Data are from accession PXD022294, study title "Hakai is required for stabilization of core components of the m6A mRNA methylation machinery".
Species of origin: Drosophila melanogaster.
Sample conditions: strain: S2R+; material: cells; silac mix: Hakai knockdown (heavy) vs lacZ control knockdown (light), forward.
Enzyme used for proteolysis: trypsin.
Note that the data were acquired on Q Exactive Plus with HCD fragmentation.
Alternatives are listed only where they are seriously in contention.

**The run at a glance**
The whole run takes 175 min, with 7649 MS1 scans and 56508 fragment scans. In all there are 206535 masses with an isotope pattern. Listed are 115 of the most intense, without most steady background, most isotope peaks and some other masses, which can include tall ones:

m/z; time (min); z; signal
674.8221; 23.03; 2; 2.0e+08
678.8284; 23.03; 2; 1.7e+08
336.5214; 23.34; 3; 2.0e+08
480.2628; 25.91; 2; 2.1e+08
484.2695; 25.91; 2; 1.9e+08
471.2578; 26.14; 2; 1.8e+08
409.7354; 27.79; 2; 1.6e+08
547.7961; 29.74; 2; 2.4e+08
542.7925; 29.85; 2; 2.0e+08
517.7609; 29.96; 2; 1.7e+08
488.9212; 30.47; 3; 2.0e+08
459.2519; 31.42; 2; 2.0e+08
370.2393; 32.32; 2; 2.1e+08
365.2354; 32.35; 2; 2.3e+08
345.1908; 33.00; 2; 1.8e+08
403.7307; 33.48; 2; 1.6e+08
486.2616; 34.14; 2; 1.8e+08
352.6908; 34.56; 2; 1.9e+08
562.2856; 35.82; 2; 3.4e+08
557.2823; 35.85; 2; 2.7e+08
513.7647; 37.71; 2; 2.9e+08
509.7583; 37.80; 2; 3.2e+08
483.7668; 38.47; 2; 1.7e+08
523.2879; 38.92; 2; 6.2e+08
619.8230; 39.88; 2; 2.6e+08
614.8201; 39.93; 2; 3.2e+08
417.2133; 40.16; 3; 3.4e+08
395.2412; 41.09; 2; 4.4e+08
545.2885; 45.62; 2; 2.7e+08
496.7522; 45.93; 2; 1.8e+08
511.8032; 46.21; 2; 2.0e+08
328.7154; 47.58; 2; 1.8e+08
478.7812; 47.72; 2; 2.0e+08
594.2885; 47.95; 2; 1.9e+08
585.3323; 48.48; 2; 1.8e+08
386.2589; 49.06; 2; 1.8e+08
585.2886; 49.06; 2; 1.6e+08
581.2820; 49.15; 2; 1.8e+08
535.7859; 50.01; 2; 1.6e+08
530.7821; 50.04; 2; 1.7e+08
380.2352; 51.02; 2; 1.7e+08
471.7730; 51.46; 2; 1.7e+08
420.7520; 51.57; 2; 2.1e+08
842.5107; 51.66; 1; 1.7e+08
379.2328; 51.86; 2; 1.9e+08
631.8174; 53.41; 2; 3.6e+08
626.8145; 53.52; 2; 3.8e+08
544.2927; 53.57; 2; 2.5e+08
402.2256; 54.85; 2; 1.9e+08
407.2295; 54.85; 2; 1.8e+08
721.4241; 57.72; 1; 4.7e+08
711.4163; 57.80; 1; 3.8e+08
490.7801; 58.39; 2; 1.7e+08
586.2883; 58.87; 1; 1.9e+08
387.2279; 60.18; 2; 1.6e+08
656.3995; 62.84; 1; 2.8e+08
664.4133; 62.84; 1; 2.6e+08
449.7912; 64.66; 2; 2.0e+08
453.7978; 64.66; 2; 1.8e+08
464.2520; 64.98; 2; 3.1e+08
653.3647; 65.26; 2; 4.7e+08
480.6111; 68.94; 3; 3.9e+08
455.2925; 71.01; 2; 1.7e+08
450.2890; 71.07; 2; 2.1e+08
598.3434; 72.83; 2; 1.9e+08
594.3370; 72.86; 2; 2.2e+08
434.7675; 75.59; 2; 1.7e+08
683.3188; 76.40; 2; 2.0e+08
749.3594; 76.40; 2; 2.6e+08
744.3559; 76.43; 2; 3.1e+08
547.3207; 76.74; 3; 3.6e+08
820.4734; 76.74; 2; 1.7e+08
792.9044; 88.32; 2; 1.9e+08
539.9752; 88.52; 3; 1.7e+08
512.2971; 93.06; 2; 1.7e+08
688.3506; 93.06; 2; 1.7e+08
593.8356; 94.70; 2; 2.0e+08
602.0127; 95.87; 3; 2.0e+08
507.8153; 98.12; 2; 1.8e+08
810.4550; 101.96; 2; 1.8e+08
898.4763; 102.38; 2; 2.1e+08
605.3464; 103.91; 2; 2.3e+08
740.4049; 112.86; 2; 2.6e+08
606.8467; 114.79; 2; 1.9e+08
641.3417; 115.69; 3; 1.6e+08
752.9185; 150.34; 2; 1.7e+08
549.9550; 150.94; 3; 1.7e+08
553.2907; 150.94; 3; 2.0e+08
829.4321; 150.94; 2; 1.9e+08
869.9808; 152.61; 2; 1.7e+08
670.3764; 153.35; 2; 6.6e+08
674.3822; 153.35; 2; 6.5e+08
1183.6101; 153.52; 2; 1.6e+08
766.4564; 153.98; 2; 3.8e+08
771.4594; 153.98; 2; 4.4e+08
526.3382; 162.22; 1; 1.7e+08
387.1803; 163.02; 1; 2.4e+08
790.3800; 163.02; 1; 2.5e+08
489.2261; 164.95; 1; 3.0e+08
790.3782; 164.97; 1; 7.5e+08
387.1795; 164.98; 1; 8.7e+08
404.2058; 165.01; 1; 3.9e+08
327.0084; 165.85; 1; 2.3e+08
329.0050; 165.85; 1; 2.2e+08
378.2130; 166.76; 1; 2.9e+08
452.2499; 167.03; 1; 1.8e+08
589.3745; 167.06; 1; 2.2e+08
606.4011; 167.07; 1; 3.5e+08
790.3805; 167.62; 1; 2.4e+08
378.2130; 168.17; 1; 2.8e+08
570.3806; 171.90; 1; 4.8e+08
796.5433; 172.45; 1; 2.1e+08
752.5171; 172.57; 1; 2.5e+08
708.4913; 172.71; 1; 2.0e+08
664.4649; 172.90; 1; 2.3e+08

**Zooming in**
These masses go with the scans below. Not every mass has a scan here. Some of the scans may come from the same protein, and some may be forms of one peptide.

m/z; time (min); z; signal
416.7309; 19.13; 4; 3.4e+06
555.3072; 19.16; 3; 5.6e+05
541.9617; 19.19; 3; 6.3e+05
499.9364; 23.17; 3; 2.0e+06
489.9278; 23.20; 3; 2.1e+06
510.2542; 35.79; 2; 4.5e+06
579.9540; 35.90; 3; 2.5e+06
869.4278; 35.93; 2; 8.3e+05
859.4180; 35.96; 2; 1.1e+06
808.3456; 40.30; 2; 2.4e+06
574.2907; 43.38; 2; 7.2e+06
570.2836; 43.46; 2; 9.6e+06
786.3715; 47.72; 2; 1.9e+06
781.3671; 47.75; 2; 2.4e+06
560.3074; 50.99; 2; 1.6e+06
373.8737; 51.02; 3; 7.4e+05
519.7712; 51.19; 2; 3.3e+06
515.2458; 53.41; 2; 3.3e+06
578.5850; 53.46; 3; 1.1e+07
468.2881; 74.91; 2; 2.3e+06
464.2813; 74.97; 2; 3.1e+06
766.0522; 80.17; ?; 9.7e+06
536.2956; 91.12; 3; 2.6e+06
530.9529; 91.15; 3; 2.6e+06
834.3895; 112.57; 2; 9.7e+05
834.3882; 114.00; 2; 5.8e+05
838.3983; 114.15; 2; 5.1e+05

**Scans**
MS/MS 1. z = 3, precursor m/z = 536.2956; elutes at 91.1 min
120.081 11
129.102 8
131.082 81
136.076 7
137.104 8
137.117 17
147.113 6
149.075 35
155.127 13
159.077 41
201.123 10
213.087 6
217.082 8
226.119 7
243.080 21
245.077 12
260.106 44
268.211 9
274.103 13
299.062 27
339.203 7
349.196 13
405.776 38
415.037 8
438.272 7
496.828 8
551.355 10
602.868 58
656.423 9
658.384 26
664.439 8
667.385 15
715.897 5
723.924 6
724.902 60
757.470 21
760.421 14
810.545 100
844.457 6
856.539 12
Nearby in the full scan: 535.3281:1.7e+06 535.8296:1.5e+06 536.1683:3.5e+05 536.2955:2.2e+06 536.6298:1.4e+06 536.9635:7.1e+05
Identified fragments: 155.127 (y1 +K(+8)); 268.211 (y2 +L); 656.423 (y5 +FQL); 757.470 (y6 +T); 856.539 (y7 +V); 496.828 (y8++ +K(+8)); 602.868 (y10++ +PD); 667.385 (y11++ +E); 724.902 (y12++ +D); 760.421 (y13++ +A); 159.077 (b2 +SA); 274.103 (b3 +D); 137.117 (y1-H2O); 658.384 (y11-H2O++); 715.897 (y12-H2O++); 131.082 (a2); 201.123 (int(VT)); 213.087 (int(PD)); 217.082 (int(DE-CO)); 245.077 (int(DE)); 349.196 (int(PDK(+8))); 120.081 (F immonium)
Peptide call: SADEPDK(+8)VTFQLLK(+8) (high)
Source protein: LD20423p (Dmel\CG9641, Q9VQJ6)

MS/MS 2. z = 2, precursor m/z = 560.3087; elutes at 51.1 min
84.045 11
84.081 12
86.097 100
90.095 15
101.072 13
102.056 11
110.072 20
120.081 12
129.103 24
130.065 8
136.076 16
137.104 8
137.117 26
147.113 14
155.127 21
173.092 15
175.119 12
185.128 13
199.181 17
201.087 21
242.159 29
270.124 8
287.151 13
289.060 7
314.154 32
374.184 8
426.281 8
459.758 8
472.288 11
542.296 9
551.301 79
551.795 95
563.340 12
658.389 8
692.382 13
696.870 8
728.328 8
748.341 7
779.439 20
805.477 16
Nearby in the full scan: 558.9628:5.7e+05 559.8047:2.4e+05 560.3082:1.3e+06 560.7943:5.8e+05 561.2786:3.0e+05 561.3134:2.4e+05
Identified fragments: 155.127 (y1 +K(+8)); 242.159 (y2 +S); 426.281 (y4 +AI); 563.340 (y5 +H); 692.382 (y6 +E); 137.117 (y1-H2O); 748.341 (b6-NH3); 374.184 (b6-H2O++); 101.072 (a1); 287.151 (a2); 551.301 (p-H2O++); 551.795 (p-NH3++); 185.128 (int(AI)); 84.045 (E-H2O immonium); 86.097 (L/I immonium); 102.056 (E immonium); 110.072 (H immonium)
Peptide call: QWLEHAISK(+8) (high)
Source protein: LD20423p (Dmel\CG9641, Q9VQJ6)

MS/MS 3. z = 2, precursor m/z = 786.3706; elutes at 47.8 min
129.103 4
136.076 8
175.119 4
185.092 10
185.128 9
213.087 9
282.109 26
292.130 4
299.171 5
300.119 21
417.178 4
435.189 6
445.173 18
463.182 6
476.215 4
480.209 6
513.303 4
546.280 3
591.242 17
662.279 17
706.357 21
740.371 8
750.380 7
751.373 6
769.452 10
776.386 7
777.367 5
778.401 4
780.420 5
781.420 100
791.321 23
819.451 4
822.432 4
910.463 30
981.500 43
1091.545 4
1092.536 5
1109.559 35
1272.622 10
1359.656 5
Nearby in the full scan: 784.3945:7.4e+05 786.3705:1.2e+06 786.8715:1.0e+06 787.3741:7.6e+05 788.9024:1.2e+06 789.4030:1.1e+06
Identified fragments: 185.128 (y1 +R(+10)); 299.171 (y2 +N); 513.303 (y4 +TI); 781.420 (y7 +PGN); 910.463 (y8 +E); 981.500 (y9 +A); 1109.559 (y10 +Q); 1272.622 (y11 +Y); 1359.656 (y12 +S); 213.087 (b2 +DP); 300.119 (b3 +S); 463.182 (b4 +Y); 591.242 (b5 +Q); 662.279 (b6 +A); 791.321 (b7 +E); 1091.545 (y10-H2O); 1092.536 (y10-NH3); 546.280 (y10-H2O++); 282.109 (b3-H2O); 445.173 (b4-H2O); 185.092 (a2); 435.189 (a4); 777.367 (p-H2O++); 292.130 (int(YQ)); 476.215 (int(PSYQ)); 136.076 (Y immonium)
Peptide call: DPSYQAEPGNTINR(+10) (high)
Source protein: LD20423p (Dmel\CG9641, Q9VQJ6)

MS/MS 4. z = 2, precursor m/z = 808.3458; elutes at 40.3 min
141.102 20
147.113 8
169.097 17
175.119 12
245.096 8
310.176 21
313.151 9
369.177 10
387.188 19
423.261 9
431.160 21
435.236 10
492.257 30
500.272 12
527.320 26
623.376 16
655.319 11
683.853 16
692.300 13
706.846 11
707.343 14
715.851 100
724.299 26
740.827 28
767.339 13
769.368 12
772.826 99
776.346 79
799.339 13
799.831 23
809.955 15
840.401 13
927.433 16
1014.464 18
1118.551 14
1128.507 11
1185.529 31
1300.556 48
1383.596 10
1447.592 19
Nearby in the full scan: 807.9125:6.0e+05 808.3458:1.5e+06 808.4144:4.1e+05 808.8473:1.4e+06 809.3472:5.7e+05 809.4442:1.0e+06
Identified fragments: 175.119 (y1 +R); 435.236 (y3 +PY); 492.257 (y4 +G); 655.319 (y5 +Y); 769.368 (y6 +N); 840.401 (y7 +A); 927.433 (y8 +S); 1014.464 (y9 +S); 1128.507 (y10 +N); 1185.529 (y11 +G); 1300.556 (y12 +N(deam)); 1447.592 (y13 +M(ox)); 724.299 (y13++); 772.826 (y14++ +P); 169.097 (b2 +AP); 431.160 (b4 +M(ox)N(deam)); 1383.596 (y13-CH4SO); 692.300 (y13-CH4SO++); 740.827 (y14-CH4SO++); 141.102 (a2); 776.346 (p-CH4SO++); 799.339 (p-H2O++); 799.831 (p-NH3++); 245.096 (int(PM(ox)))
Peptide call: APM(ox)N(deam)GNSSANYGPYR (high)
Source protein: LD20423p (Dmel\CG9641, Q9VQJ6)

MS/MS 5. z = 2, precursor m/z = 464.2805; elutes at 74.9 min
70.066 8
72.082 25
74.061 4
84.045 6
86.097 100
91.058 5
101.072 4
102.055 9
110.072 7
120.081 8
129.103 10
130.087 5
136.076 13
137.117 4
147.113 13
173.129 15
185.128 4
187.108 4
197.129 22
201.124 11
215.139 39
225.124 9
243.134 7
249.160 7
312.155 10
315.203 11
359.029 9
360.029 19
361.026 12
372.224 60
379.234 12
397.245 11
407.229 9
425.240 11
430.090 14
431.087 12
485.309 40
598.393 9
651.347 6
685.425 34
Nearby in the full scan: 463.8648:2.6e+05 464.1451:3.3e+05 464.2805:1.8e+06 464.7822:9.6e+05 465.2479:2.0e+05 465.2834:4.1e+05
Identified fragments: 147.113 (y1 +K); 315.203 (y3 +PA); 372.224 (y4 +G); 485.309 (y5 +L); 598.393 (y6 +L); 685.425 (y7 +S); 243.134 (b2 +EL); 129.103 (y1-H2O); 130.087 (y1-NH3); 201.124 (y2-NH3); 225.124 (b2-H2O); 312.155 (b3-H2O); 425.240 (b4-H2O); 102.055 (a1); 215.139 (a2); 70.066 (P immonium); 84.045 (E-H2O immonium); 86.097 (L/I immonium)
Peptide call: ELSLLGPAK (high)
Source protein: LD20423p (Dmel\CG9641, Q9VQJ6)

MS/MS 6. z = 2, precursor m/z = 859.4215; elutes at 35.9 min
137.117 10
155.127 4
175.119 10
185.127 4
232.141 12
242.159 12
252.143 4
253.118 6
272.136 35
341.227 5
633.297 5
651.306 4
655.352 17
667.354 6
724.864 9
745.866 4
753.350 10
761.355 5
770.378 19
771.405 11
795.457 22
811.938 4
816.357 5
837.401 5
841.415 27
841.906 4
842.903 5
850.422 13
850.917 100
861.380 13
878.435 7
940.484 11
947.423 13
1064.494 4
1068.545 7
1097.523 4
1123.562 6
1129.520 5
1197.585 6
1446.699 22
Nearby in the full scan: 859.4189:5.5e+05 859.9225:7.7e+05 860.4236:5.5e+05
Identified fragments: 175.119 (y1 +R); 771.405 (y7); 1446.699 (y13); 272.136 (b2 +RD); 947.423 (b8)
Peptide call: RDPSYQAEPGNTINR (low)
Source protein: LD20423p (Dmel\CG9641, Q9VQJ6), if the peptide is right

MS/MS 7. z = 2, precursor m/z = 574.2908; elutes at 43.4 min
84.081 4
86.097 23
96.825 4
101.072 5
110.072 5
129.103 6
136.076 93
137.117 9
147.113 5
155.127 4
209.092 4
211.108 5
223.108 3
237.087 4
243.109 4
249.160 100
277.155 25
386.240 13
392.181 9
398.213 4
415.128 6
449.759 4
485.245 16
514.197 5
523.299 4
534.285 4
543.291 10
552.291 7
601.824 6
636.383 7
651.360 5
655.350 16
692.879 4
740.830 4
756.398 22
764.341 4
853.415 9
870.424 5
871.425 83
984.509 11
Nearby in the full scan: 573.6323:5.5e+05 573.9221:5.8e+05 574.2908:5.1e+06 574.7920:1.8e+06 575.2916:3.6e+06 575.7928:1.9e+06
Identified fragments: 155.127 (y1 +K(+8)); 398.213 (y3 +NE); 485.245 (y4 +S); 655.350 (y6 +GI); 756.398 (y7 +T); 871.425 (y8 +D); 984.509 (y9 +L); 277.155 (b2 +YL); 392.181 (b3 +D); 137.117 (y1-H2O); 853.415 (y8-H2O); 249.160 (a2); 86.097 (L/I immonium); 136.076 (Y immonium)
Peptide call: YLDTGISNEK(+8) (high)
Source protein: LD20423p (Dmel\CG9641, Q9VQJ6)

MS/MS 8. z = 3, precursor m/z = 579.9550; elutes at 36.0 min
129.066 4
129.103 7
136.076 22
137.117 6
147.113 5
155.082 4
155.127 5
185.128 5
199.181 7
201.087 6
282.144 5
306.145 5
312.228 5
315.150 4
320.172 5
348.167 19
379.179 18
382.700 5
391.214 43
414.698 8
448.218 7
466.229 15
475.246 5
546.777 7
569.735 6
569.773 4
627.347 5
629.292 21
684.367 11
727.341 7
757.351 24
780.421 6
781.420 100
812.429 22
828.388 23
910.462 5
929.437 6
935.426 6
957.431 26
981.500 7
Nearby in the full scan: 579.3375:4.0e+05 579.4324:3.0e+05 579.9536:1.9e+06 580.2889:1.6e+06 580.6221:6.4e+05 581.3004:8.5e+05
Relative to scan 3, this peptide measures about 166.12 Da heavier. The peaks in common include scan 3's y1, y7, y8 and y9. Shifted by that mass: that scan's b3 to 466.229 (b4 here), b4 to 629.292 (b5 here), b5 to 757.351 (b6 here), b6 to 828.388 (b7 here), b7 to 957.431 (b8 here).
Identified fragments: 185.128 (y1 +R(+10)); 627.347 (y5); 684.367 (y6 +G); 781.420 (y7 +P); 391.214 (y7++); 910.462 (y8 +E); 981.500 (y9 +A); 282.144 (b2 +R(+10)D); 466.229 (b4 +PS); 629.292 (b5 +Y); 315.150 (b5++); 757.351 (b6 +Q); 379.179 (b6++); 828.388 (b7 +A); 414.698 (b7++); 957.431 (b8 +E); 382.700 (y7-NH3++); 448.218 (b4-H2O); 306.145 (b5-H2O++); 929.437 (a8); 155.082 (int(PG)); 201.087 (int(AE)); 136.076 (Y immonium)
Peptide call: R(+10)DPSYQAEPGNTINR(+10) (high)
Source protein: LD20423p (Dmel\CG9641, Q9VQJ6)

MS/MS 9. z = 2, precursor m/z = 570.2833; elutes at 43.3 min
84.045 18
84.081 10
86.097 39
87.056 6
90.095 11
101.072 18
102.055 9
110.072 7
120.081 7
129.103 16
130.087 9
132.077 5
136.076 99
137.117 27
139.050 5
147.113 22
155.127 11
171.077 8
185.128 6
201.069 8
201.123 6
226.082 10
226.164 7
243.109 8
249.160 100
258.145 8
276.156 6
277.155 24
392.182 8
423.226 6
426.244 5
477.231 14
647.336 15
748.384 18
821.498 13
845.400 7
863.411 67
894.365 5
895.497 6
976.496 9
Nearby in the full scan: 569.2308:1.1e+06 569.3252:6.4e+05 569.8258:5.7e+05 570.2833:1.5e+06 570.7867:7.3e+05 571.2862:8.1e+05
Relative to scan 7, the neutral mass is about 8.01 Da lighter. The peaks in common include that scan's b2 and b3. Shifted by that mass: scan 7's y1 to 147.113, y4 to 477.231, y6 to 647.336, y7 to 748.384, y8 to 863.411.
Identified fragments: 147.113 (y1 +K); 276.156 (y2 +E); 477.231 (y4 +SN); 647.336 (y6 +GI); 748.384 (y7 +T); 863.411 (y8 +D); 976.496 (y9 +L); 277.155 (b2 +YL); 392.182 (b3 +D); 129.103 (y1-H2O); 130.087 (y1-NH3); 258.145 (y2-H2O); 845.400 (y8-H2O); 249.160 (a2); 201.123 (int(IS)); 84.045 (E-H2O immonium); 84.081 (K-NH3 immonium); 86.097 (L/I immonium); 87.056 (N immonium); 102.055 (E immonium); 136.076 (Y immonium)
Peptide call: YLDTGISNEK (high)
Source protein: LD20423p (Dmel\CG9641, Q9VQJ6)

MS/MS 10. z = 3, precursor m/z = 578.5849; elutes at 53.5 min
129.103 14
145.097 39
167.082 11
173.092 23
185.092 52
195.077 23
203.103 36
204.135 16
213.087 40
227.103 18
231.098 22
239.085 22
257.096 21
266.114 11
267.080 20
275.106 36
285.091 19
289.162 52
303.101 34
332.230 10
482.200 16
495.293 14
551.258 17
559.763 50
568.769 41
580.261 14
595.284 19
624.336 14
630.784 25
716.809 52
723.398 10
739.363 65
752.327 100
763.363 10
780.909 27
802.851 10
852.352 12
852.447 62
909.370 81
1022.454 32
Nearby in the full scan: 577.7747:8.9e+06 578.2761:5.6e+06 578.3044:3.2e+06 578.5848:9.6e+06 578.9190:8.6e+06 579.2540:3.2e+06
Identified fragments: no assignments
Peptide call: unknown

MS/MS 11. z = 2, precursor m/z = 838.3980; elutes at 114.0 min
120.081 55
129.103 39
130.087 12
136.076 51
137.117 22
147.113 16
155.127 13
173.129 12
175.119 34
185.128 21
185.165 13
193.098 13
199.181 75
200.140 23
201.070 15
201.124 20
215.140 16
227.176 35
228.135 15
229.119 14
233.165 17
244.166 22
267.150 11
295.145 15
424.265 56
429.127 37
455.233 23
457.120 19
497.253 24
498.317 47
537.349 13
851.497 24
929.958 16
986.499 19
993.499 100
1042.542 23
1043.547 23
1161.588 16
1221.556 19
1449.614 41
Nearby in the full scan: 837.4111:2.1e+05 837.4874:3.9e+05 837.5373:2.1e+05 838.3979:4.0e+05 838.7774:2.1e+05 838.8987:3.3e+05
Identified fragments: 155.127 (y1 +K(+8)); 424.265 (y4 +PAT); 537.349 (y5 +I); 993.499 (y9); 497.253 (y9++); 1221.556 (y10 +C(nem)); 1449.614 (y11 +C(nem)); 227.176 (b2 +LI); 455.233 (b3 +C(nem)); 137.117 (y1-H2O); 199.181 (a2)
Peptide call: LIC(nem)C(nem)PEDDIPATK(+8) (high)
Source protein: LD20423p (Dmel\CG9641, Q9VQJ6)

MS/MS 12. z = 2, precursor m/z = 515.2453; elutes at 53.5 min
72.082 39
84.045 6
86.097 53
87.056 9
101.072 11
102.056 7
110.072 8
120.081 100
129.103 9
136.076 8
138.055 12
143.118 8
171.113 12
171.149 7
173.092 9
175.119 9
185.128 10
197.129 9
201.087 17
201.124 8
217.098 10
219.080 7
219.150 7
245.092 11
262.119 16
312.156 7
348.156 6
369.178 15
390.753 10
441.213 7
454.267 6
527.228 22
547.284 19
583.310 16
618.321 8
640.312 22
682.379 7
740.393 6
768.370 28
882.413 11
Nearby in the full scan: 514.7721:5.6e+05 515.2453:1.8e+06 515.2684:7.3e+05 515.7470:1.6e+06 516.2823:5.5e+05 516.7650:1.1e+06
Identified fragments: 185.128 (y1 +R(+10)); 527.228 (y3 +NC(nem)); 640.312 (y4 +L); 768.370 (y5 +Q); 882.413 (y6 +N); 262.119 (b2 +FN); 245.092 (b2-NH3); 84.045 (Q-NH3 immonium); 86.097 (L/I immonium); 87.056 (N immonium); 101.072 (Q immonium); 120.081 (F immonium)
Peptide call: FNQLNC(nem)R(+10) (high)
Source protein: LD20423p (Dmel\CG9641, Q9VQJ6)

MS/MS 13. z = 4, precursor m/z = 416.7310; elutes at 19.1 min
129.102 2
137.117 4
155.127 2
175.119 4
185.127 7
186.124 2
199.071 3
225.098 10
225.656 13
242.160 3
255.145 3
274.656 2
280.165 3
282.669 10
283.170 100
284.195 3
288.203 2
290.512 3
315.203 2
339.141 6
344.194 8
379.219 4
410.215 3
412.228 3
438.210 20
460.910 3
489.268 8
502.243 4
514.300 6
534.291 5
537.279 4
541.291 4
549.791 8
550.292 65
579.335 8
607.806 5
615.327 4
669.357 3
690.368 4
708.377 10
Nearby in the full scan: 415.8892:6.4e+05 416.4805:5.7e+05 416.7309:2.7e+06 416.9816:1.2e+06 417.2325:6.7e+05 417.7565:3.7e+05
Identified fragments: 185.127 (y1 +R(+10)); 284.195 (y2 +V); 225.656 (y3++ +R(+10)); 283.170 (y4++ +D); 489.268 (y8++); 280.165 (b4++); 344.194 (b5++ +Q); 550.292 (b9++); 607.806 (b10++ +D); 460.910 (b11+++ +R(+10)); 274.656 (y4-NH3++); 541.291 (b9-H2O++); 412.228 (p-H2O++++)
Peptide call: R(+10)R(+10)PEQPISDDR(+10)VR(+10) (high)
Source protein: LD20423p (Dmel\CG9641, Q9VQJ6)

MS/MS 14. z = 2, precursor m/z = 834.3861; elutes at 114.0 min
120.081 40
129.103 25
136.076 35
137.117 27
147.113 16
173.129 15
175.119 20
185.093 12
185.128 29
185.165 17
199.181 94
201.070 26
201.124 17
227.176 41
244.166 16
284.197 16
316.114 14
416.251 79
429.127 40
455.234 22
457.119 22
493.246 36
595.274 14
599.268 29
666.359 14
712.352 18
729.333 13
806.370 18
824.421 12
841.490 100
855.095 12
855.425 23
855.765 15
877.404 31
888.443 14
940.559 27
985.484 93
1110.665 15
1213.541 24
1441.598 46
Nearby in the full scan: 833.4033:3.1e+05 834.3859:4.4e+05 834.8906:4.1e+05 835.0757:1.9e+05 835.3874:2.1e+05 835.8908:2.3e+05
Against scan 11, the neutral mass is about 8.02 Da lighter. Shared peaks include that scan's b2 and b3. Moved by the same mass, divided by the ion's charge: scan 11's y4 to 416.251, y9 to 985.484, y9++ to 493.246, y10 to 1213.541, y11 to 1441.598.
Identified fragments: 147.113 (y1 +K); 416.251 (y4 +PAT); 985.484 (y9); 493.246 (y9++); 1213.541 (y10 +C(nem)); 1441.598 (y11 +C(nem)); 227.176 (b2 +LI); 455.234 (b3 +C(nem)); 129.103 (y1-H2O); 199.181 (a2)
Peptide call: LIC(nem)C(nem)PEDDIPATK (high)
Source protein: LD20423p (Dmel\CG9641, Q9VQJ6)

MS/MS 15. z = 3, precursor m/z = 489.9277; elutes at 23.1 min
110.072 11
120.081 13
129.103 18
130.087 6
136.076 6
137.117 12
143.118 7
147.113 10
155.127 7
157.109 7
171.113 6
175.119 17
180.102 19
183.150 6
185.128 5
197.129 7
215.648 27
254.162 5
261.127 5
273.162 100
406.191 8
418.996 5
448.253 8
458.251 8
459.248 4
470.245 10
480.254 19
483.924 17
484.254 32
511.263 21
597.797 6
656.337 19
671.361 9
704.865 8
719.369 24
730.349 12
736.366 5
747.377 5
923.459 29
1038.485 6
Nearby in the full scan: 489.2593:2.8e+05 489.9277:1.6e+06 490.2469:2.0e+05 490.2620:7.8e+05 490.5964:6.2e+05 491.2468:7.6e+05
Identified fragments: 175.119 (y1 +R); 215.648 (y3++ +RV); 273.162 (y4++ +D); 747.377 (y6 +SD); 656.337 (y11++); 254.162 (b2 +RP); 511.263 (b4 +EQ); 923.459 (b8); 1038.485 (b9 +D); 597.797 (b10++ +R); 157.109 (y1-H2O); 730.349 (y6-NH3); 483.924 (p-H2O+++); 484.254 (p-NH3+++)
Peptide call: RPEQPISDDRVR (high)
Source protein: LD20423p (Dmel\CG9641, Q9VQJ6)

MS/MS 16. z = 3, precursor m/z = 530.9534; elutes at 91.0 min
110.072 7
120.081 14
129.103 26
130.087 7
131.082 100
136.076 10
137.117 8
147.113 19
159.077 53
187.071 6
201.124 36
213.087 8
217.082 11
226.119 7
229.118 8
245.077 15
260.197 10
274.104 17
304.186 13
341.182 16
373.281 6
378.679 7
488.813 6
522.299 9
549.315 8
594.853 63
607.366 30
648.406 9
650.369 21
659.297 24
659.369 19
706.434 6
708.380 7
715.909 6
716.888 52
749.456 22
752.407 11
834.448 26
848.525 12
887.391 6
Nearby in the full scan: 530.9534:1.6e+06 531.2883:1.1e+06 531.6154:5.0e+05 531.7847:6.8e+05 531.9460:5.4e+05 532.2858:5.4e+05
Relative to scan 1, the neutral mass is about 16.03 Da lighter. Shared peaks include that scan's b2 and b3. Moved by the same mass, divided by the ion's charge: that scan's y8++ to 488.813, y10++ to 594.853, y11++ to 659.369, y12++ to 716.888, y13++ to 752.407.
Identified fragments: 147.113 (y1 +K); 260.197 (y2 +L); 373.281 (y3 +L); 648.406 (y5 +FQ); 749.456 (y6 +T); 848.525 (y7 +V); 488.813 (y8++ +K); 594.853 (y10++ +PD); 659.369 (y11++ +E); 716.888 (y12++ +D); 752.407 (y13++ +A); 159.077 (b2 +SA); 274.104 (b3 +D); 129.103 (y1-H2O); 130.087 (y1-NH3); 650.369 (y11-H2O++); 708.380 (y12-NH3++); 131.082 (a2); 187.071 (int(AD)); 201.124 (int(VT)); 213.087 (int(PD)); 217.082 (int(DE-CO)); 245.077 (int(DE)); 341.182 (int(PDK)); 120.081 (F immonium)
Peptide call: SADEPDKVTFQLLK (high)
Source protein: LD20423p (Dmel\CG9641, Q9VQJ6)

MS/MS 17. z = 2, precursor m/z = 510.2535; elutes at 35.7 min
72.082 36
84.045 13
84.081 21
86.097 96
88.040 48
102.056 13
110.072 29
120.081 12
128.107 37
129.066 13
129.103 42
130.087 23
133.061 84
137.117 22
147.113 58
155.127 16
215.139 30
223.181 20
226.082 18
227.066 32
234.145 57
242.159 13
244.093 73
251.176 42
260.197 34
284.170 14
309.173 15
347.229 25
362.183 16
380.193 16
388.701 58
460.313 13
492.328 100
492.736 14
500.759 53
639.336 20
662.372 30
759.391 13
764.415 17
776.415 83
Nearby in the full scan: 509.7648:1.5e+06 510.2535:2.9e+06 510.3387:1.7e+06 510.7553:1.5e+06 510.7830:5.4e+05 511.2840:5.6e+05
Identified fragments: 147.113 (y1 +K); 234.145 (y2 +S); 347.229 (y3 +L); 460.313 (y4 +L); 662.372 (y6 +SD); 776.415 (y7 +N); 244.093 (b2 +DQ); 129.103 (y1-H2O); 130.087 (y1-NH3); 759.391 (y7-NH3); 226.082 (b2-H2O); 227.066 (b2-NH3); 88.040 (a1); 84.045 (Q-NH3 immonium); 84.081 (K-NH3 immonium); 86.097 (L/I immonium)
Peptide call: DQNSDLLSK (high)
Source protein: LD20423p (Dmel\CG9641, Q9VQJ6)

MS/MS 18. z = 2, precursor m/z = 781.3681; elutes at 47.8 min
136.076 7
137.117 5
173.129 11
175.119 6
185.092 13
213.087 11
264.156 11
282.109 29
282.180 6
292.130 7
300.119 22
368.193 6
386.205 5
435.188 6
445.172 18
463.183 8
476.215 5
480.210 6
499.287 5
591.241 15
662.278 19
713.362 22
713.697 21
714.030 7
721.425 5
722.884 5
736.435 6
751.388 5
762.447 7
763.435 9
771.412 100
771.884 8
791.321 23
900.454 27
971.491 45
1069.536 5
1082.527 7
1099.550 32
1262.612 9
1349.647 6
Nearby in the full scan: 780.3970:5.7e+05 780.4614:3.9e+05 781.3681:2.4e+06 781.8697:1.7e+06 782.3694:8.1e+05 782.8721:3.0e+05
Relative to scan 3, this peptide measures about 10.00 Da lighter. Shared peaks include that scan's b2, b3, b4, b5, b6 and b7. Moved by the same mass: that scan's y1 to 175.119, y7 to 771.412, y8 to 900.454, y9 to 971.491, y10 to 1099.550.
Identified fragments: 175.119 (y1 +R); 771.412 (y7); 900.454 (y8 +E); 971.491 (y9 +A); 1099.550 (y10 +Q); 1262.612 (y11 +Y); 1349.647 (y12 +S); 213.087 (b2 +DP); 300.119 (b3 +S); 463.183 (b4 +Y); 591.241 (b5 +Q); 662.278 (b6 +A); 791.321 (b7 +E); 1082.527 (y10-NH3); 282.109 (b3-H2O); 445.172 (b4-H2O); 185.092 (a2); 435.188 (a4); 292.130 (int(YQ)); 386.205 (int(GNTI)); 476.215 (int(PSYQ)); 136.076 (Y immonium)
Peptide call: DPSYQAEPGNTINR (high)
Source protein: LD20423p (Dmel\CG9641, Q9VQJ6)

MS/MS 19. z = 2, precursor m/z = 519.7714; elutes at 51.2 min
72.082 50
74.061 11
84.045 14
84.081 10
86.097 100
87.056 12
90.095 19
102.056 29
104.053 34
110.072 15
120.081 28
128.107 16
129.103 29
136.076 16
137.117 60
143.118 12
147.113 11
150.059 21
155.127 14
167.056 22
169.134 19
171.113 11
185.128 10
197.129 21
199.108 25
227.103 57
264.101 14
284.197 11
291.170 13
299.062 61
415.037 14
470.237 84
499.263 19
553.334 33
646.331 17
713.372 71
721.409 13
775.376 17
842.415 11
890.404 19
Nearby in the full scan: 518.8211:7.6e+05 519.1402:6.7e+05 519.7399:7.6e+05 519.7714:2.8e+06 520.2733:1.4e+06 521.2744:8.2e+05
Identified fragments: 155.127 (y1 +K(+8)); 713.372 (y6); 842.415 (y7 +E); 470.237 (y8++ +P); 197.129 (b2 +VP); 137.117 (y1-H2O); 169.134 (a2); 72.082 (V immonium); 74.061 (T immonium); 84.045 (E-H2O immonium); 102.056 (E immonium)
Peptide call: VPEPSWTSK(+8) (high)
Source protein: LD20423p (Dmel\CG9641, Q9VQJ6)

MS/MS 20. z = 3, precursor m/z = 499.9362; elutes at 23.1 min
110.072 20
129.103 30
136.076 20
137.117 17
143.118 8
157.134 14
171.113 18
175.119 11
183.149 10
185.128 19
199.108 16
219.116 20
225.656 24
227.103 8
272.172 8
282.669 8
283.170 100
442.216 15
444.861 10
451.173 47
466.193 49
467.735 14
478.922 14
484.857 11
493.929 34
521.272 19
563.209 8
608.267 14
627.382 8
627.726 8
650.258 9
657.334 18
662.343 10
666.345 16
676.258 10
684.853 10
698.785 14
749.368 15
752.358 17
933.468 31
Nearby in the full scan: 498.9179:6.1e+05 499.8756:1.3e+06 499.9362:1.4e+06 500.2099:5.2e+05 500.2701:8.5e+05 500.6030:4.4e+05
Compared with scan 13, this peptide measures about 166.11 Da lighter. Shared peaks include scan 13's y1, y3++ and y4++.
Identified fragments: 185.128 (y1 +R(+10)); 225.656 (y3++ +R(+10)V); 283.170 (y4++ +D); 666.345 (y11++); 521.272 (b4); 933.468 (b8); 657.334 (b11++ +DR(+10)V); 662.343 (y5-H2O); 493.929 (p-H2O+++)
Peptide call: R(+10)PEQPISDDR(+10)VR(+10) (low)
Source protein: LD20423p (Dmel\CG9641, Q9VQJ6), if the peptide is right

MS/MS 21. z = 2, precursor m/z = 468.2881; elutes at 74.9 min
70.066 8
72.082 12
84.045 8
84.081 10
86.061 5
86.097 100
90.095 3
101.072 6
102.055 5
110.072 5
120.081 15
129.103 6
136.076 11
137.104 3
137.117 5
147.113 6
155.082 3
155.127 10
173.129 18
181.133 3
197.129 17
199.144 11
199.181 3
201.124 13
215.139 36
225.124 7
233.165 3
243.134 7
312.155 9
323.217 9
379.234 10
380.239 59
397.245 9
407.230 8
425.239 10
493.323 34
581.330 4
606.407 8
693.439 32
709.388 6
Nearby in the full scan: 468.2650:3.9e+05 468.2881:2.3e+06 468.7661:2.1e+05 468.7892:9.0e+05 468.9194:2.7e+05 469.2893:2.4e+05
Compared with scan 5, this peptide measures about 8.02 Da heavier. Recurring here: scan 5's b2. Shifted by that mass: that scan's y1 to 155.127, y3 to 323.217, y4 to 380.239, y5 to 493.323, y6 to 606.407.
Identified fragments: 155.127 (y1 +K(+8)); 323.217 (y3 +PA); 380.239 (y4 +G); 493.323 (y5 +L); 606.407 (y6 +L); 693.439 (y7 +S); 243.134 (b2 +EL); 137.117 (y1-H2O); 225.124 (b2-H2O); 312.155 (b3-H2O); 425.239 (b4-H2O); 102.055 (a1); 215.139 (a2); 155.082 (int(GP)); 173.129 (int(LS-CO)); 201.124 (int(LS)); 70.066 (P immonium); 84.045 (E-H2O immonium); 86.097 (L/I immonium)
Peptide call: ELSLLGPAK(+8) (high)
Source protein: LD20423p (Dmel\CG9641, Q9VQJ6)

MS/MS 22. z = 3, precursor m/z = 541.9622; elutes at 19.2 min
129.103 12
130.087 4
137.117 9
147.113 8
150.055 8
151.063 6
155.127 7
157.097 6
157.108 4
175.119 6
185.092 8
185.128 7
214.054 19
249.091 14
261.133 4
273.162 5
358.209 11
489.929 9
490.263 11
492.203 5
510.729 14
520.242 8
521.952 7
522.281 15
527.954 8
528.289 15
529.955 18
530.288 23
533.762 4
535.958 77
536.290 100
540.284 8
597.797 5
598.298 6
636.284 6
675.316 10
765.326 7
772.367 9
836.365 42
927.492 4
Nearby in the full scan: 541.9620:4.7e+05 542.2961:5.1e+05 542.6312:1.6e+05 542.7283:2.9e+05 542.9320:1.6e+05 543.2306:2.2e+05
Identified fragments: 175.119 (y1 +R); 273.162 (y4++ +DRV); 489.929 (y12+++); 157.108 (b2++ +RR); 540.284 (b9++); 597.797 (b10++ +D); 528.289 (y4-NH3); 522.281 (b4-NH3); 535.958 (p-H2O+++); 536.290 (p-NH3+++); 490.263 (y12+++ 13C); 598.298 (b10++ 13C)
Peptide call: RRPEQPISDDRVR (fairly high)
Source protein: LD20423p (Dmel\CG9641, Q9VQJ6)
Probably co-isolated: TM(ox)AEM(ox)MPNK, 2+, precursor 542.73. Ions: 147.113 (y1); 249.091 (b2); 358.209 (y3); 636.284 (y5); 765.326 (y6); 836.365 (y7)

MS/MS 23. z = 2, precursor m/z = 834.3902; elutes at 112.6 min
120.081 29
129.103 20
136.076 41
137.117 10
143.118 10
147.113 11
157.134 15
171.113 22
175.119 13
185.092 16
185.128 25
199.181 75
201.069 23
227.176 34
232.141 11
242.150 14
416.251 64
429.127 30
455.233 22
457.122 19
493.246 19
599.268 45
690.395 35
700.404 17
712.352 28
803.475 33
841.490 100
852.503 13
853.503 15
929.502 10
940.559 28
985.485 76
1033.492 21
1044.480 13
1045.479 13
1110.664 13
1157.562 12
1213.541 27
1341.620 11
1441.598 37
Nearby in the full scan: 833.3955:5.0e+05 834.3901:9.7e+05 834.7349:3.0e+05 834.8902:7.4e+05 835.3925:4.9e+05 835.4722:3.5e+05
The same precursor as scan 14. The peaks in common include scan 14's b2, b3, y1, y4, y9, y9++, y10 and y11.
Identified fragments: 147.113 (y1 +K); 416.251 (y4 +PAT); 985.485 (y9); 493.246 (y9++); 1213.541 (y10 +C(nem)); 1441.598 (y11 +C(nem)); 227.176 (b2 +LI); 455.233 (b3 +C(nem)); 129.103 (y1-H2O); 199.181 (a2)
Peptide call: LIC(nem)C(nem)PEDDIPATK (fairly high)
Source protein: LD20423p (Dmel\CG9641, Q9VQJ6)

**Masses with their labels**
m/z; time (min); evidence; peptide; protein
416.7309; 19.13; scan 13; R(+10)R(+10)PEQPISDDR(+10)VR(+10); LD20423p (Q9VQJ6)
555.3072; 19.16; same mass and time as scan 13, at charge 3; R(+10)R(+10)PEQPISDDR(+10)VR(+10); LD20423p (Q9VQJ6)
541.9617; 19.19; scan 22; RRPEQPISDDRVR; LD20423p (Q9VQJ6)
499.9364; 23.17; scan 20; R(+10)PEQPISDDR(+10)VR(+10) (uncertain); LD20423p (Q9VQJ6), if the peptide is right
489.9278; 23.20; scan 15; RPEQPISDDRVR; LD20423p (Q9VQJ6)
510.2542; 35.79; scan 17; DQNSDLLSK; LD20423p (Q9VQJ6)
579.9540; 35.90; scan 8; R(+10)DPSYQAEPGNTINR(+10); LD20423p (Q9VQJ6)
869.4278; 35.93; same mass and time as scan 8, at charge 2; R(+10)DPSYQAEPGNTINR(+10); LD20423p (Q9VQJ6)
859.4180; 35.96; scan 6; RDPSYQAEPGNTINR (uncertain); LD20423p (Q9VQJ6), if the peptide is right
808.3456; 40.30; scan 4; APM(ox)N(deam)GNSSANYGPYR; LD20423p (Q9VQJ6)
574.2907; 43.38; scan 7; YLDTGISNEK(+8); LD20423p (Q9VQJ6)
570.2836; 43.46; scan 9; YLDTGISNEK; LD20423p (Q9VQJ6)
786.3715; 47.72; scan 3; DPSYQAEPGNTINR(+10); LD20423p (Q9VQJ6)
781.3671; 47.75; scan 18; DPSYQAEPGNTINR; LD20423p (Q9VQJ6)
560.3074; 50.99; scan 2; QWLEHAISK(+8); LD20423p (Q9VQJ6)
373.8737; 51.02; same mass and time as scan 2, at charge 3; QWLEHAISK(+8); LD20423p (Q9VQJ6)
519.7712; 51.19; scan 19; VPEPSWTSK(+8); LD20423p (Q9VQJ6)
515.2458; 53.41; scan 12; FNQLNC(nem)R(+10); LD20423p (Q9VQJ6)
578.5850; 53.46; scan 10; not assigned; -
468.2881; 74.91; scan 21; ELSLLGPAK(+8); LD20423p (Q9VQJ6)
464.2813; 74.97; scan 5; ELSLLGPAK; LD20423p (Q9VQJ6)
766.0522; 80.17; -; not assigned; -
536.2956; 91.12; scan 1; SADEPDK(+8)VTFQLLK(+8); LD20423p (Q9VQJ6)
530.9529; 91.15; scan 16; SADEPDKVTFQLLK; LD20423p (Q9VQJ6)
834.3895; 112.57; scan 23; LIC(nem)C(nem)PEDDIPATK; LD20423p (Q9VQJ6)
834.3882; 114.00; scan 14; LIC(nem)C(nem)PEDDIPATK; LD20423p (Q9VQJ6)
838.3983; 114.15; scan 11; LIC(nem)C(nem)PEDDIPATK(+8); LD20423p (Q9VQJ6)

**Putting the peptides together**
- Scans 1, 2, 3, 4, 5, 7, 8, 9, 11, 12, 13, 14, 15, 16, 17, 18, 19, 21, 22 and 23: 13 peptides of LD20423p (Dmel\CG9641, Q9VQJ6). These scans cover residues 16-30, 95-109, 146-154, 161-170, 199-211, 233-241, 306-314, 323-335, 344-366 and 405-411 of its 535 residues. Scans 6 and 20 may belong here too.